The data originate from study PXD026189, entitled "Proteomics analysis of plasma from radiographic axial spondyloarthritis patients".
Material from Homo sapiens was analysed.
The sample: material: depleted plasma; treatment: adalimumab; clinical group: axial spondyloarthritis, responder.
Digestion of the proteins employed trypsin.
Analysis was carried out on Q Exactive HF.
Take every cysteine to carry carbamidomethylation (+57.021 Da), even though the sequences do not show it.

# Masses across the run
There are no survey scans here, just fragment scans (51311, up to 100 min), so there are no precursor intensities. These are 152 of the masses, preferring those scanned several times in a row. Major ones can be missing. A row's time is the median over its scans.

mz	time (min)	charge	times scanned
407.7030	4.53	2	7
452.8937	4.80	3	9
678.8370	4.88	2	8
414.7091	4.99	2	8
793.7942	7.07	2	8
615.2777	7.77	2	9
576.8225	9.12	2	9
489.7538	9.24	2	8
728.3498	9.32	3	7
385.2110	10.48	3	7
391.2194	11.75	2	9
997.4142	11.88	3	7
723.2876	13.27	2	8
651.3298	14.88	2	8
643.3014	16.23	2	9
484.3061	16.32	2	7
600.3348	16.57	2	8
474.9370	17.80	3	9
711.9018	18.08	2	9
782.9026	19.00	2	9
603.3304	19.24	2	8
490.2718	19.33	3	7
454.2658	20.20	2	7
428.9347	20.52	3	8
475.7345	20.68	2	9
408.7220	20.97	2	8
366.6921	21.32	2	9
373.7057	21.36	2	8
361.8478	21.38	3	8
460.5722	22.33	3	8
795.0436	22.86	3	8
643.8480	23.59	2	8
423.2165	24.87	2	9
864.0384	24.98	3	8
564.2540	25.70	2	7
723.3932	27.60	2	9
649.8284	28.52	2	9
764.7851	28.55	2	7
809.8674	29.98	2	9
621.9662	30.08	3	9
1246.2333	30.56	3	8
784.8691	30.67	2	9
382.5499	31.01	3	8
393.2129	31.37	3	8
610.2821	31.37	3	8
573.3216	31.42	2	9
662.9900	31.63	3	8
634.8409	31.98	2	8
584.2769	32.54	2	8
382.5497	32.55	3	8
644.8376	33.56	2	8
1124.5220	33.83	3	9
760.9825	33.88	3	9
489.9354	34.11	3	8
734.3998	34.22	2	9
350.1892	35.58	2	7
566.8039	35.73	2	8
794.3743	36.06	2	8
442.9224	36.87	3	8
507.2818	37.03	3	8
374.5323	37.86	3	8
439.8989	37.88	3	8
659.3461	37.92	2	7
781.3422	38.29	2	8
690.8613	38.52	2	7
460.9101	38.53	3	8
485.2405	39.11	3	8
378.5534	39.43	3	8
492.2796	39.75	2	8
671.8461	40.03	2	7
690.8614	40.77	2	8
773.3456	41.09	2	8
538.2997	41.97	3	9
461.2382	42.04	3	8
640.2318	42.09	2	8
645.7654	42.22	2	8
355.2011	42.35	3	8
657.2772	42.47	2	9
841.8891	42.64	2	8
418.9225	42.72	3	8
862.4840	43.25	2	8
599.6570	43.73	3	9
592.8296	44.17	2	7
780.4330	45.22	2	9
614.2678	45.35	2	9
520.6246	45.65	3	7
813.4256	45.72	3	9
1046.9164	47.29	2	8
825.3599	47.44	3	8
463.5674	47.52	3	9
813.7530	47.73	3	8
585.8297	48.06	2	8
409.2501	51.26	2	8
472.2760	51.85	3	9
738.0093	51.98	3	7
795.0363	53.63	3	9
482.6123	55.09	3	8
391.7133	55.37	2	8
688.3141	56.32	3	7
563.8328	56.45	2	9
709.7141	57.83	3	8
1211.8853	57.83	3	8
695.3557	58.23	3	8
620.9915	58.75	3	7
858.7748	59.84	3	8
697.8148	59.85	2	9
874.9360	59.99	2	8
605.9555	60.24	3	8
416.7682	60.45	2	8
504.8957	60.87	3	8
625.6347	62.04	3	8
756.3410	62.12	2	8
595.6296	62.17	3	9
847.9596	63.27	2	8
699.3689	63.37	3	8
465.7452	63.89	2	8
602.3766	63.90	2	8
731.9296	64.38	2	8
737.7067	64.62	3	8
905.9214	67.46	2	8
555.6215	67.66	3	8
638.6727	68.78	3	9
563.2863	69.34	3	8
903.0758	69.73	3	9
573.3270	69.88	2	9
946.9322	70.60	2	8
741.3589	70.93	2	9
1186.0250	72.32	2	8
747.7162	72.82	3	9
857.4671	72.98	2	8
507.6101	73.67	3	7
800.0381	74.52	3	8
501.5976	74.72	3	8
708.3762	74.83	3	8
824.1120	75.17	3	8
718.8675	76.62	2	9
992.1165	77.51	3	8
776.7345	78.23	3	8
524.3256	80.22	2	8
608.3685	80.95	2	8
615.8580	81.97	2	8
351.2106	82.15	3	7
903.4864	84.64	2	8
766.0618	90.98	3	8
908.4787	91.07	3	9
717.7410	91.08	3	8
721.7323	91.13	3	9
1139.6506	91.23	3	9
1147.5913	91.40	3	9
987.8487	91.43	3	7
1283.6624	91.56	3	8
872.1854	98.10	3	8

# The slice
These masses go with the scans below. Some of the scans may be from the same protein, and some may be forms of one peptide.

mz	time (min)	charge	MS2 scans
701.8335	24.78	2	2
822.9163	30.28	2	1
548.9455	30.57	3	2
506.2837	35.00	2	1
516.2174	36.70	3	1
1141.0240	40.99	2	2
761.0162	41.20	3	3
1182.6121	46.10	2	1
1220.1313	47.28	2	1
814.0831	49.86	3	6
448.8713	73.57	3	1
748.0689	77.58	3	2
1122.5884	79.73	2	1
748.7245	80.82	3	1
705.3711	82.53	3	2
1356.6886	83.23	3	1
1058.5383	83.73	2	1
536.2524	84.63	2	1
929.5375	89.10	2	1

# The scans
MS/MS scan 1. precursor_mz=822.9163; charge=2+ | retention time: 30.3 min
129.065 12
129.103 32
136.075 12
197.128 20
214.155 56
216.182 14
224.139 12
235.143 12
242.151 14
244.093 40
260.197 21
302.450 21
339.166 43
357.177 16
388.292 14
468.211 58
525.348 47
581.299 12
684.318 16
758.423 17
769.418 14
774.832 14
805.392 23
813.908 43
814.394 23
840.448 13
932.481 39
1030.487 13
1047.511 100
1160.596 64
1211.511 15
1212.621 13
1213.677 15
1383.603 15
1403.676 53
Leading candidate: QLNEIN[Deamidated]YEDHKLK
ID confidence: 0.99
From: Complement factor B (CFB, P00751)
Labelled peaks:
m/z 129.103: y1-H2O+
m/z 136.075: Imm-Y
m/z 214.155: a2+
m/z 224.139: b2-H2O+
m/z 242.151: b2+
m/z 244.093: NE internal
m/z 260.197: y2+
m/z 339.166: b3-NH3+
m/z 357.177: LNE internal
m/z 388.292: y3+
m/z 468.211: b4-NH3+
m/z 525.348: y4+
m/z 581.299: b5-NH3+
m/z 684.318: b11-H2O++
m/z 769.418: y6+
m/z 813.908: p-H2O++
m/z 814.394: p-NH3++
m/z 932.481: y7+
m/z 1030.487: y8-NH3+
m/z 1047.511: y8+
m/z 1160.596: y9+
m/z 1403.676: y11+

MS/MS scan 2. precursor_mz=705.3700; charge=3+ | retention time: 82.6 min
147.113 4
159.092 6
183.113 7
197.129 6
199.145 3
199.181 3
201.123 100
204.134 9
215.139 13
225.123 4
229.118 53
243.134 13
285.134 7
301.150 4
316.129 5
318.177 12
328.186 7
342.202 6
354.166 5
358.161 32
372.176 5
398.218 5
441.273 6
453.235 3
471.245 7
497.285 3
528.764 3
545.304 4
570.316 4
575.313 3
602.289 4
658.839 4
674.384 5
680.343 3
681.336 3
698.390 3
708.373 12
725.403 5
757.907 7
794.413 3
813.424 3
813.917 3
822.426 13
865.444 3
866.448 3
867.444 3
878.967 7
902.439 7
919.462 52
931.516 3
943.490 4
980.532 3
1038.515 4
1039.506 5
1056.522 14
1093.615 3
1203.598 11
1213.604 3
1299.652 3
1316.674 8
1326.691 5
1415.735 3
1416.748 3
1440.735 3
Leading candidate: DLEIEVVLFHPNYNINGK
ID confidence: 0.99
From: Complement factor B (CFB, P00751)
Labelled peaks:
m/z 147.113: y1+
m/z 199.145: VV internal
m/z 201.123: a2+
m/z 204.134: y2+
m/z 215.139: LE-CO internal
m/z 225.123: LE-H2O internal
m/z 229.118: b2+
m/z 243.134: LE internal
m/z 285.134: FH internal
m/z 301.150: y3-NH3+
m/z 318.177: y3+
m/z 328.186: EVV internal
m/z 342.202: IEV internal
m/z 354.166: EIE-H2O internal
m/z 358.161: b3+
m/z 372.176: EIE internal
m/z 398.218: LFH internal
m/z 441.273: IEVV internal
m/z 453.235: b4-H2O+
m/z 471.245: b4+
m/z 497.285: VLFH internal
m/z 528.764: y9++
m/z 545.304: y5+
m/z 602.289: PNYNI internal
m/z 658.839: y11++
m/z 708.373: y6+
m/z 757.907: y13++
m/z 813.424: y14-H2O++
m/z 813.917: y14-NH3++
m/z 878.967: y15++
m/z 902.439: y8-NH3+
m/z 919.462: y8+
m/z 943.490: y16++
m/z 1039.506: y9-NH3+
m/z 1056.522: y9+
m/z 1203.598: y10+
m/z 1299.652: y11-NH3+
m/z 1316.674: y11+
m/z 1415.735: y12+
m/z 1416.748: y12+ iso1

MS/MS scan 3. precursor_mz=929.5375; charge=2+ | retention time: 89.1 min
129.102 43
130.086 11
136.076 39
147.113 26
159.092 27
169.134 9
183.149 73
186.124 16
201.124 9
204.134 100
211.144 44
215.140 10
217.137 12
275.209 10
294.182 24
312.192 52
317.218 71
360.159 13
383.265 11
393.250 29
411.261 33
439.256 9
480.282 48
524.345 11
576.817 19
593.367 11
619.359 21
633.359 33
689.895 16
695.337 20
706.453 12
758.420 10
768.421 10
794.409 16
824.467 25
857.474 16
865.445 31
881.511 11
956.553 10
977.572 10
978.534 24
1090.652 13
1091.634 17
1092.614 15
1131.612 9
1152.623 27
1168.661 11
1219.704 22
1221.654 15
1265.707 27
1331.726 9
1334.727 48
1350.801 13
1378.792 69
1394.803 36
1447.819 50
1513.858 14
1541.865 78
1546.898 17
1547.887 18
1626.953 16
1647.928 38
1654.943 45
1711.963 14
Leading candidate: PITVIDEIRDLLYIGK
ID confidence: 0.99
From: Complement factor B (CFB, P00751)
Labelled peaks:
m/z 129.102: y1-H2O+
m/z 130.086: y1-NH3+
m/z 136.076: Imm-Y
m/z 147.113: y1+
m/z 183.149: a2+
m/z 186.124: y2-H2O+
m/z 201.124: TV internal
m/z 204.134: y2+
m/z 211.144: b2+
m/z 215.140: IT internal
m/z 294.182: b3-H2O+
m/z 312.192: b3+
m/z 317.218: y3+
m/z 383.265: a4+
m/z 393.250: b4-H2O+
m/z 411.261: b4+
m/z 480.282: y4+
m/z 524.345: b5+
m/z 576.817: b10++
m/z 593.367: y5+
m/z 633.359: b11++
m/z 689.895: b12++
m/z 706.453: y6+
m/z 768.421: b7+
m/z 824.467: y14++
m/z 977.572: y8+
m/z 1090.652: y9+
m/z 1152.623: b10+
m/z 1219.704: y10+
m/z 1265.707: b11+
m/z 1334.727: y11+
m/z 1350.801: a12+
m/z 1378.792: b12+
m/z 1447.819: y12+
m/z 1513.858: a13+
m/z 1541.865: b13+
m/z 1546.898: y13+
m/z 1626.953: a14+
m/z 1647.928: y14+
m/z 1654.943: b14+
m/z 1711.963: b15+

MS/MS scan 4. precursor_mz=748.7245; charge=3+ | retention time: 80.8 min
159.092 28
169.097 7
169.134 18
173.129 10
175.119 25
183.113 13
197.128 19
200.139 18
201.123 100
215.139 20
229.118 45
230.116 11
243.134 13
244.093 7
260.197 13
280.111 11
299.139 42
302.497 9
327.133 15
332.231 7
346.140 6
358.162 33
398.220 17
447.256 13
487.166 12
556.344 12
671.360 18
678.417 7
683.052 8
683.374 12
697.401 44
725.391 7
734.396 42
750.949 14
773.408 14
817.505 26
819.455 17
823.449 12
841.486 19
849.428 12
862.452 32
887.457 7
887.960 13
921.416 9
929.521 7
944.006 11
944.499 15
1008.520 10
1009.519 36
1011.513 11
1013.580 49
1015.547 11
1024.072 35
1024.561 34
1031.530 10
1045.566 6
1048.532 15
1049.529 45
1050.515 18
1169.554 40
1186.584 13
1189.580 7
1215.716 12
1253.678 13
Leading candidate: DLEIEVVLFHPN[Deamidated]YNIN[Deamidated]GKK
ID confidence: 0.45
Lower-ranked matches: DLEIEVVLFHPNYN[Deamidated]IN[Deamidated]GKK 0.35; another sequence or form 0.20
The peaks do not settle the modification site.
From: Complement factor B (CFB, P00751), if the peptide is right
Labelled peaks for the first candidate:
m/z 201.123: a2+
m/z 229.118: b2+
m/z 332.231: y3+
m/z 358.162: b3+
m/z 398.220: LFH internal
m/z 447.256: y4+
m/z 773.408: y13++
m/z 887.457: y15++
m/z 887.960: y15++ iso1
m/z 944.006: y16++
m/z 1008.520: y17++
m/z 1049.529: y9+
m/z 1169.554: y10-NH3+
m/z 1186.584: y10+

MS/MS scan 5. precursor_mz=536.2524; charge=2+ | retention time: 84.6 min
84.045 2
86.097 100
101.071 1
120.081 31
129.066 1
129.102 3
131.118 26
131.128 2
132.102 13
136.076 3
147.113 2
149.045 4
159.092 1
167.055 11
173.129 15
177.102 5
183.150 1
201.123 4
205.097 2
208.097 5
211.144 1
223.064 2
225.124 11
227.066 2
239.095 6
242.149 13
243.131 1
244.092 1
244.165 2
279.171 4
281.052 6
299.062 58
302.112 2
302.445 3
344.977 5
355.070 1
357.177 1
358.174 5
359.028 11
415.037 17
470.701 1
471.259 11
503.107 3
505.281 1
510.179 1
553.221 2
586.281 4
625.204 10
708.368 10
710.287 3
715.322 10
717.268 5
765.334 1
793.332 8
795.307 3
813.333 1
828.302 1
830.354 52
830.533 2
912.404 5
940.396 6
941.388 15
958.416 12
Leading candidate: unidentified

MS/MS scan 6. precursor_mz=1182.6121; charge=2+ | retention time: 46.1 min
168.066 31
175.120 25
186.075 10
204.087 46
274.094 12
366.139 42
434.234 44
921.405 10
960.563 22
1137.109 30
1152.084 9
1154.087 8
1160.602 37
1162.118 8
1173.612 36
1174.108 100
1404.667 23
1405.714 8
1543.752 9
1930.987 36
Leading candidate: LKYGQTIRPICLPCTEGTTR
ID confidence: 0.60
Lower-ranked matches: another sequence or form 0.40
From: Complement factor B (CFB, P00751), if the peptide is right
Labelled peaks:
m/z 175.120: y1+
m/z 434.234: y4+
m/z 921.405: y8+
m/z 960.563: b8+
m/z 1173.612: p-H2O++
m/z 1174.108: p-NH3++
m/z 1404.667: y12+
m/z 1543.752: y13-NH3+
m/z 1930.987: b16+

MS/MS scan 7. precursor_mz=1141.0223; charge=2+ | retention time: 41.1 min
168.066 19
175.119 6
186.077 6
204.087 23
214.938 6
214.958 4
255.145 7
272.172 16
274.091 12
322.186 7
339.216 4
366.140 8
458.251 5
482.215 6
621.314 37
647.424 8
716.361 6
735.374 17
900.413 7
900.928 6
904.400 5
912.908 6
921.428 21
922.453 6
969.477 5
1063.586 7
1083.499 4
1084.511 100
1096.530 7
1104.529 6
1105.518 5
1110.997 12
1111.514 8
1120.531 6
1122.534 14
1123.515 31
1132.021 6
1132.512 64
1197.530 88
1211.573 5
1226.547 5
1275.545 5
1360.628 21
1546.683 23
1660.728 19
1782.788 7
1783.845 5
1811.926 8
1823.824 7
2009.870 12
Leading candidate: AIHCPRPHDFENGEYWPR
ID confidence: 0.99
From: Complement factor B (CFB, P00751)
Labelled peaks:
m/z 175.119: y1+
m/z 255.145: y2-NH3+
m/z 272.172: y2+
m/z 322.186: b3+
m/z 458.251: y3+
m/z 482.215: b4+
m/z 621.314: y4+
m/z 735.374: b6+
m/z 900.413: y14++
m/z 904.400: y7-NH3+
m/z 921.428: y7+
m/z 969.477: b8+
m/z 1084.511: b9+
m/z 1105.518: y17++
m/z 1132.021: p-H2O++
m/z 1132.512: p-NH3++
m/z 1197.530: y9+
m/z 1360.628: b11+
m/z 1546.683: y12+
m/z 1660.728: b14+
m/z 1782.788: y14-NH3+
m/z 2009.870: b16+

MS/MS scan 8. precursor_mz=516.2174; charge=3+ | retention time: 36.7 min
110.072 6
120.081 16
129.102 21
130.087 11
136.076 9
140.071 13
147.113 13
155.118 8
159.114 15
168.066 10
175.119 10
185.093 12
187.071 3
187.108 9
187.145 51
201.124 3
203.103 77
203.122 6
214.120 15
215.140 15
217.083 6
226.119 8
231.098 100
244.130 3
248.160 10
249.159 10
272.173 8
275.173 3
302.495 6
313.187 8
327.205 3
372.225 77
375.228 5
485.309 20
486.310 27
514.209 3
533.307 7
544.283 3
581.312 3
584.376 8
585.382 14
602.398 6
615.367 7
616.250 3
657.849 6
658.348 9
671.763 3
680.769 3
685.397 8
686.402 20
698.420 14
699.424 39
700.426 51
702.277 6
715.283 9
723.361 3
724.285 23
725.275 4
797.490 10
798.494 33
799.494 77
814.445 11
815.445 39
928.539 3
Leading candidate: VSEADSSNADWVTK with a calcium ion in place of two protons (+37.947 Da); the site is not settled
ID confidence: 0.40
Lower-ranked matches: another sequence or form 0.60
From: Complement factor B (CFB, P00751), if the peptide is right
Labelled peaks:
m/z 129.102: y1-H2O+
m/z 130.087: y1-NH3+
m/z 147.113: y1+
m/z 159.114: a2+
m/z 187.108: b2+
m/z 248.160: y2+
m/z 514.209: y9-H2O++
m/z 533.307: y4+
m/z 616.250: y11++
m/z 671.763: y12-H2O++
m/z 680.769: y12++
m/z 715.283: y13-H2O++
m/z 724.285: y13++

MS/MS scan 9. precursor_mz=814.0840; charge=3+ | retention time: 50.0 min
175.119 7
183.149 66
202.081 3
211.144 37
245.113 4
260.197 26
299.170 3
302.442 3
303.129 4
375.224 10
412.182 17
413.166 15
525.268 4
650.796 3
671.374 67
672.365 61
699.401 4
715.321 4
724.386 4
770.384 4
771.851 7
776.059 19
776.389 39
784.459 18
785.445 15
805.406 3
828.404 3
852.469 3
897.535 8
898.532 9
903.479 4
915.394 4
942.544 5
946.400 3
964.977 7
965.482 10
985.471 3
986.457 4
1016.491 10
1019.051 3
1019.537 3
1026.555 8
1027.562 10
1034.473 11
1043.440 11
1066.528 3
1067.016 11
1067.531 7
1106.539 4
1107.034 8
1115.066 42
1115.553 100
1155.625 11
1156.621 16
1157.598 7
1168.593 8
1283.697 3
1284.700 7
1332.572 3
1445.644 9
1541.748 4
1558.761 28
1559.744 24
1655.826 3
Leading candidate: LPPTTTCQQQKEELLPAQ[Deamidated]DIK via the M+1 peak
ID confidence: 0.30
Lower-ranked matches: LPPTTTCQQ[Deamidated]QKEELLPAQ[Deamidated]DIK 0.15; LPPTTTCQ[Deamidated]QQKEELLPAQ[Deamidated]DIK 0.15; LPPTTTCQQQ[Deamidated]KEELLPAQ[Deamidated]DIK 0.10; another sequence or form 0.30
From: Complement factor B (CFB, P00751), if the peptide is right
Labelled peaks for the first candidate:
m/z 183.149: a2+
m/z 211.144: b2+
m/z 260.197: y2+
m/z 375.224: y3+
m/z 413.166: PAQ[Deamidated]D internal
m/z 672.365: y6+
m/z 776.059: y20+++
m/z 776.389: y20+++ iso1
m/z 785.445: y7+
m/z 898.532: y8+
m/z 965.482: y16++
m/z 1027.562: y9+
m/z 1066.528: y18++
m/z 1106.539: y19-NH3++
m/z 1107.034: y19-NH3++ iso1
m/z 1115.066: y19++
m/z 1156.621: y10+
m/z 1284.700: y11+
m/z 1541.748: b13+

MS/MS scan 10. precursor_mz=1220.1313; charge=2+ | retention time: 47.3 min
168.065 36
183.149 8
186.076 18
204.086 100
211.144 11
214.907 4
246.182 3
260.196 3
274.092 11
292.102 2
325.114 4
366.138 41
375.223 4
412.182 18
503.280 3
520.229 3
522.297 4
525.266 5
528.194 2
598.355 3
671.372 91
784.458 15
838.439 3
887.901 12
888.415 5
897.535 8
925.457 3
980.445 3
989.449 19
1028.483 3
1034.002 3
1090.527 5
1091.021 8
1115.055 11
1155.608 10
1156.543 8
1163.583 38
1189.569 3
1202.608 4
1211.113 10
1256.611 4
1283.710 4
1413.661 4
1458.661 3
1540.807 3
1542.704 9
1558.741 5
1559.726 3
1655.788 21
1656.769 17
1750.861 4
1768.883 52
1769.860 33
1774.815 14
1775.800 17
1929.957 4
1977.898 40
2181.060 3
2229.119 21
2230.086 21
Leading candidate: LPPTTTCQQ[Deamidated]QKEELLPAQDIK
ID confidence: 0.70
Lower-ranked matches: LPPTTTCQQQ[Deamidated]KEELLPAQDIK 0.15; LPPTTTCQ[Deamidated]QQKEELLPAQDIK 0.10
The peaks do not settle the modification site.
From: Complement factor B (CFB, P00751)
Labelled peaks for the first candidate:
m/z 183.149: a2+
m/z 211.144: b2+
m/z 260.196: y2+
m/z 375.223: y3+
m/z 412.182: PAQD internal
m/z 503.280: y4+
m/z 525.266: PAQDI internal
m/z 671.372: y6+
m/z 784.458: y7+
m/z 897.535: y8+
m/z 1028.483: b9+
m/z 1090.527: b19++
m/z 1091.021: b19++ iso1
m/z 1115.055: y19++
m/z 1155.608: y10+
m/z 1156.543: b10+
m/z 1163.583: y20++
m/z 1211.113: p-H2O++
m/z 1283.710: y11+
m/z 1413.661: b12+
m/z 1540.807: y13+
m/z 1542.704: b13+
m/z 1655.788: b14+
m/z 1750.861: b15-H2O+
m/z 1768.883: b15+
m/z 1929.957: y16+
m/z 2229.119: y19+

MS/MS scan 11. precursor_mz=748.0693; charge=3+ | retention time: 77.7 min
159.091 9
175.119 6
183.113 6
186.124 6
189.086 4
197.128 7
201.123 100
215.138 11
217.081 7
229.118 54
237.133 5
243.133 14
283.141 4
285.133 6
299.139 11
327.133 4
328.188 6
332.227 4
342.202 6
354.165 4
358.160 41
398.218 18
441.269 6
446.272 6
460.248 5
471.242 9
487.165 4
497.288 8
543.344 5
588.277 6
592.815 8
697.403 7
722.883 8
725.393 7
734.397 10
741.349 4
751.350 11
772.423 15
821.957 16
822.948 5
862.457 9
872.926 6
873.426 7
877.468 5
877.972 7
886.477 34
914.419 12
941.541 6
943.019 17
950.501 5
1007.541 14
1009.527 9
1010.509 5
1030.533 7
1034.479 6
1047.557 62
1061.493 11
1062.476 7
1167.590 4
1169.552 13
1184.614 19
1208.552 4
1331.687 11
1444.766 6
Relative to scan 2, this peptide measures about 128.10 Da heavier. Shared peaks include that scan's b2+, b3+ and b4+. Shifted by that mass, divided by the ion's charge: that scan's y2+ to 332.227 (y3+ here), y3+ to 446.272 (y4+ here), y8+ to 1047.557 (y9+ here), y9+ to 1184.614 (y10+ here), y9++ to 592.815 (y10++ here).
Leading candidate: DLEIEVVLFHPNYNINGKK
ID confidence: 0.99
From: Complement factor B (CFB, P00751)
Labelled peaks:
m/z 186.124: GK internal
m/z 201.123: a2+
m/z 215.138: LE-CO internal
m/z 229.118: b2+
m/z 243.133: LE internal
m/z 285.133: FH internal
m/z 328.188: EVV internal
m/z 332.227: y3+
m/z 342.202: IEV internal
m/z 358.160: b3+
m/z 398.218: LFH internal
m/z 441.269: IEVV internal
m/z 446.272: y4+
m/z 471.242: b4+
m/z 497.288: VLFH internal
m/z 592.815: y10++
m/z 722.883: y12++
m/z 772.423: y13++
m/z 821.957: y14++
m/z 877.468: y15-H2O++
m/z 877.972: y15-NH3++
m/z 886.477: y15++
m/z 943.019: y16++
m/z 950.501: y8+
m/z 1007.541: y17++
m/z 1030.533: y9-NH3+
m/z 1047.557: y9+
m/z 1167.590: y10-NH3+
m/z 1184.614: y10+
m/z 1331.687: y11+
m/z 1444.766: y12+

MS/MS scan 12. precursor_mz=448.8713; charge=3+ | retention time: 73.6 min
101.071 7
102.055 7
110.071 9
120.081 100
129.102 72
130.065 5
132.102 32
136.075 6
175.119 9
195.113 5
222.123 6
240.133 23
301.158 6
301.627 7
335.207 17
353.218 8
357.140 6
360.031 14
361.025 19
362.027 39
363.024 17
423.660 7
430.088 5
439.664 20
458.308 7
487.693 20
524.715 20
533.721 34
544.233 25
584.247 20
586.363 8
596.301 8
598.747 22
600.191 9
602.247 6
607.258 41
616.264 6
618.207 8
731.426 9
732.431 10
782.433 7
Leading candidate: EKLQDEDLGFL and a calcium ion in place of two protons (+37.947 Da), position not fixed by the fragments
ID confidence: 0.35
Lower-ranked matches: another sequence or form 0.65
From: Complement factor B (CFB, P00751), if the peptide is right
Labelled peaks:
m/z 101.071: Imm-Q
m/z 102.055: a1+
m/z 120.081: Imm-F
m/z 132.102: y1+
m/z 240.133: b2-H2O+
m/z 353.218: b3-H2O+
m/z 439.664: b7-H2O++
m/z 524.715: b9-H2O++
m/z 533.721: b9++
m/z 584.247: y5-H2O+
m/z 596.301: b5-H2O+
m/z 598.747: b10-NH3++
m/z 602.247: y5+
m/z 607.258: b10++

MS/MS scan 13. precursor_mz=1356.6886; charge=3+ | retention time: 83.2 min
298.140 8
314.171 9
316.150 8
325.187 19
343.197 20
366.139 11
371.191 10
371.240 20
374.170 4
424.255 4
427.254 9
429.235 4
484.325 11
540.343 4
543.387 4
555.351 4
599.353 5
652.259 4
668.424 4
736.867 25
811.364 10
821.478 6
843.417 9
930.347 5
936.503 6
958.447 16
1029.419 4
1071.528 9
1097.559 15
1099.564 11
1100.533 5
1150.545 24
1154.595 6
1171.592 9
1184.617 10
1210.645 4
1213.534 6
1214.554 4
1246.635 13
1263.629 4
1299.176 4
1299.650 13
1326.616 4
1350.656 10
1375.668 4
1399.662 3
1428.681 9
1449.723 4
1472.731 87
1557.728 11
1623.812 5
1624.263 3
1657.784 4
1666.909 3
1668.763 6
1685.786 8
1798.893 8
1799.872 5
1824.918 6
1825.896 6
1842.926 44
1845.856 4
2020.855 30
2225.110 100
Leading candidate: DLEIEVVLFHPN[Deamidated]YN[Deamidated]INGKKEAGIPEFYDYDVALIK
ID confidence: 0.55
Lower-ranked matches: another sequence or form 0.45
From: Complement factor B (CFB, P00751), if the peptide is right
Labelled peaks:
m/z 371.191: EAGI internal
m/z 374.170: PEF internal
m/z 543.387: y5+
m/z 652.259: PEFYD internal
m/z 736.867: y12++
m/z 821.478: y7+
m/z 843.417: b14++
m/z 936.503: y8+
m/z 1099.564: y9+
m/z 1246.635: y10+
m/z 1375.668: y11+
m/z 1428.681: y25-NH3++
m/z 1472.731: y12+
m/z 1668.763: b14-NH3+
m/z 1685.786: b14+
m/z 1798.893: b15+
m/z 1824.918: y16-H2O+
m/z 1825.896: y16-NH3+
m/z 1842.926: y16+

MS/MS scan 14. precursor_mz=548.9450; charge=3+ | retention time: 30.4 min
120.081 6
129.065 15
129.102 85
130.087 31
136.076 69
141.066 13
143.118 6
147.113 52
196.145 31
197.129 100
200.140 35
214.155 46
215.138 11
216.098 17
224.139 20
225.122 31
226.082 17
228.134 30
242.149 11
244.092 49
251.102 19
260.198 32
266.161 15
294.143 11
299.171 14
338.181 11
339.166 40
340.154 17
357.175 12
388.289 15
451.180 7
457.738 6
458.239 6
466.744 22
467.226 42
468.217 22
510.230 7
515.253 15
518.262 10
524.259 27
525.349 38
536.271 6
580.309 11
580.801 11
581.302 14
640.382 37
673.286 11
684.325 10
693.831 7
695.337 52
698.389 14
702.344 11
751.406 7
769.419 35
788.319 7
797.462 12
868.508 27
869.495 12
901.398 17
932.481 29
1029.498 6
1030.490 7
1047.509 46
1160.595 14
Same neutral mass as scan 1, in a different charge state and at about the same time. Shared peaks include scan 1's b2+, y2+, y3+, y4+, y6+, y7+, y8+ and y9+.
Leading candidate: QLNEIN[Deamidated]YEDHKLK
ID confidence: 0.99
From: Complement factor B (CFB, P00751)
Labelled peaks:
m/z 129.102: y1-H2O+
m/z 130.087: y1-NH3+
m/z 136.076: Imm-Y
m/z 147.113: y1+
m/z 200.140: LN-CO internal
m/z 214.155: a2+
m/z 216.098: NE-CO internal
m/z 224.139: b2-H2O+
m/z 225.122: b2-NH3+
m/z 226.082: NE-H2O internal
m/z 228.134: LN internal
m/z 242.149: b2+
m/z 244.092: NE internal
m/z 260.198: y2+
m/z 266.161: HK internal
m/z 338.181: b3-H2O+
m/z 339.166: b3-NH3+
m/z 357.175: LNE internal
m/z 388.289: y3+
m/z 457.738: y7-H2O++
m/z 458.239: y7-H2O++ iso1
m/z 466.744: y7++
m/z 467.226: b4-H2O+
m/z 510.230: EDHK internal
m/z 515.253: y8-H2O++
m/z 524.259: y8++
m/z 525.349: y4+
m/z 580.309: b5-H2O+
m/z 580.801: y9++
m/z 581.302: y9++ iso1
m/z 640.382: y5+
m/z 693.831: y11-NH3++
m/z 695.337: b6-H2O+
m/z 702.344: y11++
m/z 751.406: y6-H2O+
m/z 769.419: y6+
m/z 932.481: y7+
m/z 1029.498: y8-H2O+
m/z 1030.490: y8-NH3+
m/z 1047.509: y8+
m/z 1160.595: y9+

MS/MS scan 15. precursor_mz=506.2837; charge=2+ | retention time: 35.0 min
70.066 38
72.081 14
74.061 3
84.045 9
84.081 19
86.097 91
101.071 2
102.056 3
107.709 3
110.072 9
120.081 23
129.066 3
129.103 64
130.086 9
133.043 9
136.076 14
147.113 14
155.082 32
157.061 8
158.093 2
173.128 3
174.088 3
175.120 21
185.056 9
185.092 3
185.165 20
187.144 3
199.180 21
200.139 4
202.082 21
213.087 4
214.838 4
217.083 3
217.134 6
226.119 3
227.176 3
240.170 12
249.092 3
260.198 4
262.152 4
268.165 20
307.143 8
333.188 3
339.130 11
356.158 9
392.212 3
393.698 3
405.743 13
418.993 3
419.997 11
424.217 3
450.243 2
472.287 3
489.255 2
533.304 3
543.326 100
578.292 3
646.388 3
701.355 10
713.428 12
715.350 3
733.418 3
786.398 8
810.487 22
Leading candidate: SNPGIPIGTR
ID confidence: 0.99
From: Complement factor B (CFB, P00751)
Labelled peaks:
m/z 70.066: Imm-P
m/z 74.061: Imm-T
m/z 86.097: Imm-L/I
m/z 155.082: PG internal
m/z 158.093: y1-NH3+
m/z 174.088: a2+
m/z 175.120: y1+
m/z 185.056: b2-NH3+
m/z 202.082: b2+
m/z 268.165: PGI internal
m/z 333.188: y3+
m/z 339.130: b4-NH3+
m/z 356.158: b4+
m/z 405.743: y8++
m/z 543.326: y5+
m/z 713.428: y7+
m/z 810.487: y8+

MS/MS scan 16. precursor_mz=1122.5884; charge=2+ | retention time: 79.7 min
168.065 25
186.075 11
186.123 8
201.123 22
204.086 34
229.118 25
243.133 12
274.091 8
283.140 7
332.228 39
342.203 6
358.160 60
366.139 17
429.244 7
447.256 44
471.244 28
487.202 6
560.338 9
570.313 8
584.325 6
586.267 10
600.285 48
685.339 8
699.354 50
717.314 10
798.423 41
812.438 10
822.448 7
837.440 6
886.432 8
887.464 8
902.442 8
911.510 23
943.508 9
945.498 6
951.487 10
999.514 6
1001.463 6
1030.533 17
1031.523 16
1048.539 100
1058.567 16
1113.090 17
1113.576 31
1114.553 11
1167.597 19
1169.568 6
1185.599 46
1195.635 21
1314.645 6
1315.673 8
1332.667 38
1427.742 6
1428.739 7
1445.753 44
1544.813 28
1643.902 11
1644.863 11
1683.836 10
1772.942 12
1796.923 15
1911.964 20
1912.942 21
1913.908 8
Leading candidate: DLEIEVVLFHPNYNIN[Deamidated]GKK via the M+1 peak
ID confidence: 0.90
From: Complement factor B (CFB, P00751)
Labelled peaks:
m/z 186.123: GK internal
m/z 201.123: a2+
m/z 229.118: b2+
m/z 243.133: LE internal
m/z 332.228: y3+
m/z 342.203: IEV internal
m/z 358.160: b3+
m/z 429.244: y4-H2O+
m/z 447.256: y4+
m/z 471.244: b4+
m/z 560.338: y5+
m/z 600.285: b5+
m/z 699.354: b6+
m/z 717.314: PNYNIN[Deamidated] internal
m/z 798.423: b7+
m/z 822.448: y14++
m/z 837.440: y7+
m/z 911.510: b8+
m/z 943.508: y16++
m/z 951.487: y8+
m/z 999.514: y17-NH3++
m/z 1031.523: y9-NH3+
m/z 1048.539: y9+
m/z 1058.567: b9+
m/z 1113.090: p-H2O++
m/z 1113.576: p-NH3++
m/z 1185.599: y10+
m/z 1195.635: b10+
m/z 1332.667: y11+
m/z 1445.753: y12+
m/z 1544.813: y13+
m/z 1683.836: b14+
m/z 1772.942: y15+
m/z 1796.923: b15+

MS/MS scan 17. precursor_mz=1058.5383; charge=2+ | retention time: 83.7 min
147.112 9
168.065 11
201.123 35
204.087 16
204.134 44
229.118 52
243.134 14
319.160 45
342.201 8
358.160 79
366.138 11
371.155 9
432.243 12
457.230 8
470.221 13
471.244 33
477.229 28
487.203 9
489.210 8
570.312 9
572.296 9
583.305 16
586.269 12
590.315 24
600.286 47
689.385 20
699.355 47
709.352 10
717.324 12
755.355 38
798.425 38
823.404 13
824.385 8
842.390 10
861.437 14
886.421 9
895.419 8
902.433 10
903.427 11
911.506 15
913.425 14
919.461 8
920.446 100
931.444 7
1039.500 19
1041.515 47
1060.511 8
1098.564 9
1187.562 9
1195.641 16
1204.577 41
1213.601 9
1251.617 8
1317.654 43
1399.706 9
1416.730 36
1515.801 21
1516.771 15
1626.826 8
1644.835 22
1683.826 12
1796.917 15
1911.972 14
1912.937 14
Leading candidate: DLEIEVVLFHPNYNIN[Deamidated]GK via the M+1 peak
ID confidence: 0.90
From: Complement factor B (CFB, P00751)
Labelled peaks:
m/z 147.112: y1+
m/z 201.123: a2+
m/z 204.134: y2+
m/z 229.118: b2+
m/z 243.134: LE internal
m/z 319.160: y3+
m/z 342.201: IEV internal
m/z 358.160: b3+
m/z 432.243: y4+
m/z 471.244: b4+
m/z 489.210: PNYN internal
m/z 572.296: a5+
m/z 600.286: b5+
m/z 699.355: b6+
m/z 709.352: y6+
m/z 717.324: PNYNIN[Deamidated] internal
m/z 798.425: b7+
m/z 903.427: y8-NH3+
m/z 911.506: b8+
m/z 920.446: y8+
m/z 1195.641: b10+
m/z 1204.577: y10+
m/z 1317.654: y11+
m/z 1399.706: y12-NH3+
m/z 1416.730: y12+
m/z 1515.801: y13+
m/z 1626.826: y14-H2O+
m/z 1644.835: y14+
m/z 1683.826: b14+
m/z 1796.917: b15+

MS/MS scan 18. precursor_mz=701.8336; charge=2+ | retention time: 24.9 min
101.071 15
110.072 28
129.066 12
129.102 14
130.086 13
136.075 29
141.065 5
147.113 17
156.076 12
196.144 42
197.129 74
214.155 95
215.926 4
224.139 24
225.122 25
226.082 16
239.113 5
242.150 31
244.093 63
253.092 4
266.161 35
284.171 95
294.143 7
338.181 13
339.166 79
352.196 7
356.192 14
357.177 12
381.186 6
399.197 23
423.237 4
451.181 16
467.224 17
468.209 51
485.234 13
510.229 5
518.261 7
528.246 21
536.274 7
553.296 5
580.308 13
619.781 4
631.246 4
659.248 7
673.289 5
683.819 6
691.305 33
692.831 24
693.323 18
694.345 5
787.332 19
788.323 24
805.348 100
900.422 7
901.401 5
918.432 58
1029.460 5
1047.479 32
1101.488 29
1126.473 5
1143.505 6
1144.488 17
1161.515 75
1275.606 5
Compared with scan 14, the neutral mass is about 242.16 Da lighter. The peaks in common include that scan's b2+ and y1+. Shifted by that mass: that scan's y8+ to 805.348 (y6+ here), y9+ to 918.432 (y7+ here).
Leading candidate: QLNEINYEDHK
ID confidence: 0.99
From: Complement factor B (CFB, P00751)
Labelled peaks:
m/z 101.071: a1+
m/z 110.072: Imm-H
m/z 129.102: y1-H2O+
m/z 130.086: y1-NH3+
m/z 136.075: Imm-Y
m/z 147.113: y1+
m/z 214.155: a2+
m/z 224.139: b2-H2O+
m/z 225.122: b2-NH3+
m/z 226.082: NE-H2O internal
m/z 242.150: b2+
m/z 244.093: NE internal
m/z 253.092: DH internal
m/z 266.161: y2-H2O+
m/z 284.171: y2+
m/z 338.181: b3-H2O+
m/z 339.166: b3-NH3+
m/z 356.192: b3+
m/z 357.177: LNE internal
m/z 381.186: y3-H2O+
m/z 399.197: y3+
m/z 467.224: b4-H2O+
m/z 468.209: b4-NH3+
m/z 485.234: b4+
m/z 510.229: y4-H2O+
m/z 528.246: y4+
m/z 580.308: b5-H2O+
m/z 619.781: b10-H2O++
m/z 673.289: y5-H2O+
m/z 691.305: y5+
m/z 692.831: p-H2O++
m/z 693.323: p-NH3++
m/z 694.345: b6-H2O+
m/z 787.332: y6-H2O+
m/z 788.323: y6-NH3+
m/z 805.348: y6+
m/z 900.422: y7-H2O+
m/z 901.401: y7-NH3+
m/z 918.432: y7+
m/z 1029.460: y8-H2O+
m/z 1047.479: y8+
m/z 1101.488: b9-H2O+
m/z 1143.505: y9-H2O+
m/z 1144.488: y9-NH3+
m/z 1161.515: y9+

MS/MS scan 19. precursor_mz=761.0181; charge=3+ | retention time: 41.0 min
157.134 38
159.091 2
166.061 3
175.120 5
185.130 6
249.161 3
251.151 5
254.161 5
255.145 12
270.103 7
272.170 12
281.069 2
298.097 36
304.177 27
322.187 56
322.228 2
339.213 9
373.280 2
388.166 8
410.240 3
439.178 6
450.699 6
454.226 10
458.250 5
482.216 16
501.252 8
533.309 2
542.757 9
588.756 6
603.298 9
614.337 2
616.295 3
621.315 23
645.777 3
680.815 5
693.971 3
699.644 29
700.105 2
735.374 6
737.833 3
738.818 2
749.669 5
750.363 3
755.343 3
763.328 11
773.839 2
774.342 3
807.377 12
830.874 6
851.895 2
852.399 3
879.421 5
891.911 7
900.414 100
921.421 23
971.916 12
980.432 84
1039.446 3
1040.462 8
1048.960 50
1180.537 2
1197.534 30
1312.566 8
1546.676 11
The same neutral mass as scan 7, at another charge and at about the same time. The peaks in common include that scan's y1+, y2+, y3+, y4+, y7+, y9+, y12+ and y14++.
Leading candidate: AIHCPRPHDFENGEYWPR
ID confidence: 0.99
From: Complement factor B (CFB, P00751)
Labelled peaks:
m/z 157.134: a2+
m/z 159.091: Imm-W
m/z 175.120: y1+
m/z 185.130: b2+
m/z 251.151: IH internal
m/z 254.161: y2-H2O+
m/z 255.145: y2-NH3+
m/z 270.103: HC-CO internal
m/z 272.170: y2+
m/z 298.097: HC internal
m/z 304.177: b3-H2O+
m/z 322.187: b3+
m/z 454.226: a4+
m/z 458.250: y3+
m/z 482.216: b4+
m/z 542.757: b9++
m/z 603.298: PRPHD internal
m/z 616.295: b10++
m/z 621.315: y4+
m/z 680.815: b11++
m/z 699.644: y16+++
m/z 735.374: b6+
m/z 737.833: b12++
m/z 750.363: y5+
m/z 755.343: p-NH3+++
m/z 773.839: y12++
m/z 774.342: y12++ iso1
m/z 807.377: y6+
m/z 830.874: b14++
m/z 851.895: y13++
m/z 852.399: y13++ iso1
m/z 891.911: y14-NH3++
m/z 900.414: y14++
m/z 921.421: y7+
m/z 971.916: y15-NH3++
m/z 980.432: y15++
m/z 1040.462: y16-NH3++
m/z 1048.960: y16++
m/z 1197.534: y9+
m/z 1312.566: y10+
m/z 1546.676: y12+

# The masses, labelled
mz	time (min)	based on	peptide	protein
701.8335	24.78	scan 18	QLNEINYEDHK	CFB
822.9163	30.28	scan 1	QLNEIN[Deamidated]YEDHKLK	CFB
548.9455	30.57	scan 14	QLNEIN[Deamidated]YEDHKLK	CFB
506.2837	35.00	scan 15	SNPGIPIGTR	CFB
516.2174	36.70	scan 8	VSEADSSNADWVTK + a calcium ion in place of two protons (+37.947 Da) (site open) (only a guess)	CFB, if the peptide is right
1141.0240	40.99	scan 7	AIHCPRPHDFENGEYWPR	CFB
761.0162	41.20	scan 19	AIHCPRPHDFENGEYWPR	CFB
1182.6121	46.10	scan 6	LKYGQTIRPICLPCTEGTTR (uncertain)	CFB, if the peptide is right
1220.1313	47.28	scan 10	LPPTTTCQQ[Deamidated]QKEELLPAQDIK (site uncertain)	CFB
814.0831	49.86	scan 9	LPPTTTCQQQKEELLPAQ[Deamidated]DIK via the M+1 peak (only a guess)	CFB, if the peptide is right
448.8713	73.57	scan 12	EKLQDEDLGFL with a calcium ion in place of two protons (+37.947 Da); the site is not settled (only a guess)	CFB, if the peptide is right
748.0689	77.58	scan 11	DLEIEVVLFHPNYNINGKK	CFB
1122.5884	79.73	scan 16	DLEIEVVLFHPNYNIN[Deamidated]GKK via the M+1 peak	CFB
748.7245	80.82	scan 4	DLEIEVVLFHPN[Deamidated]YNIN[Deamidated]GKK (only a guess)	CFB, if the peptide is right
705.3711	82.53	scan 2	DLEIEVVLFHPNYNINGK	CFB
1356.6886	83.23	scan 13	DLEIEVVLFHPN[Deamidated]YN[Deamidated]INGKKEAGIPEFYDYDVALIK (uncertain)	CFB, if the peptide is right
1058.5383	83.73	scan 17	DLEIEVVLFHPNYNIN[Deamidated]GK via the M+1 peak	CFB
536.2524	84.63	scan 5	not assigned	-
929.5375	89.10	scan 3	PITVIDEIRDLLYIGK	CFB

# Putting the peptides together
- Scans 1, 2, 3, 7, 10, 11, 14, 15, 16, 17, 18 and 19: 8 peptides of Complement factor B (CFB, P00751). These scans cover residues 100-117, 166-175, 338-350, 398-413, 547-565 and 609-629 of its 764 residues. Scans 4, 6, 8, 9, 12 and 13 may belong here too.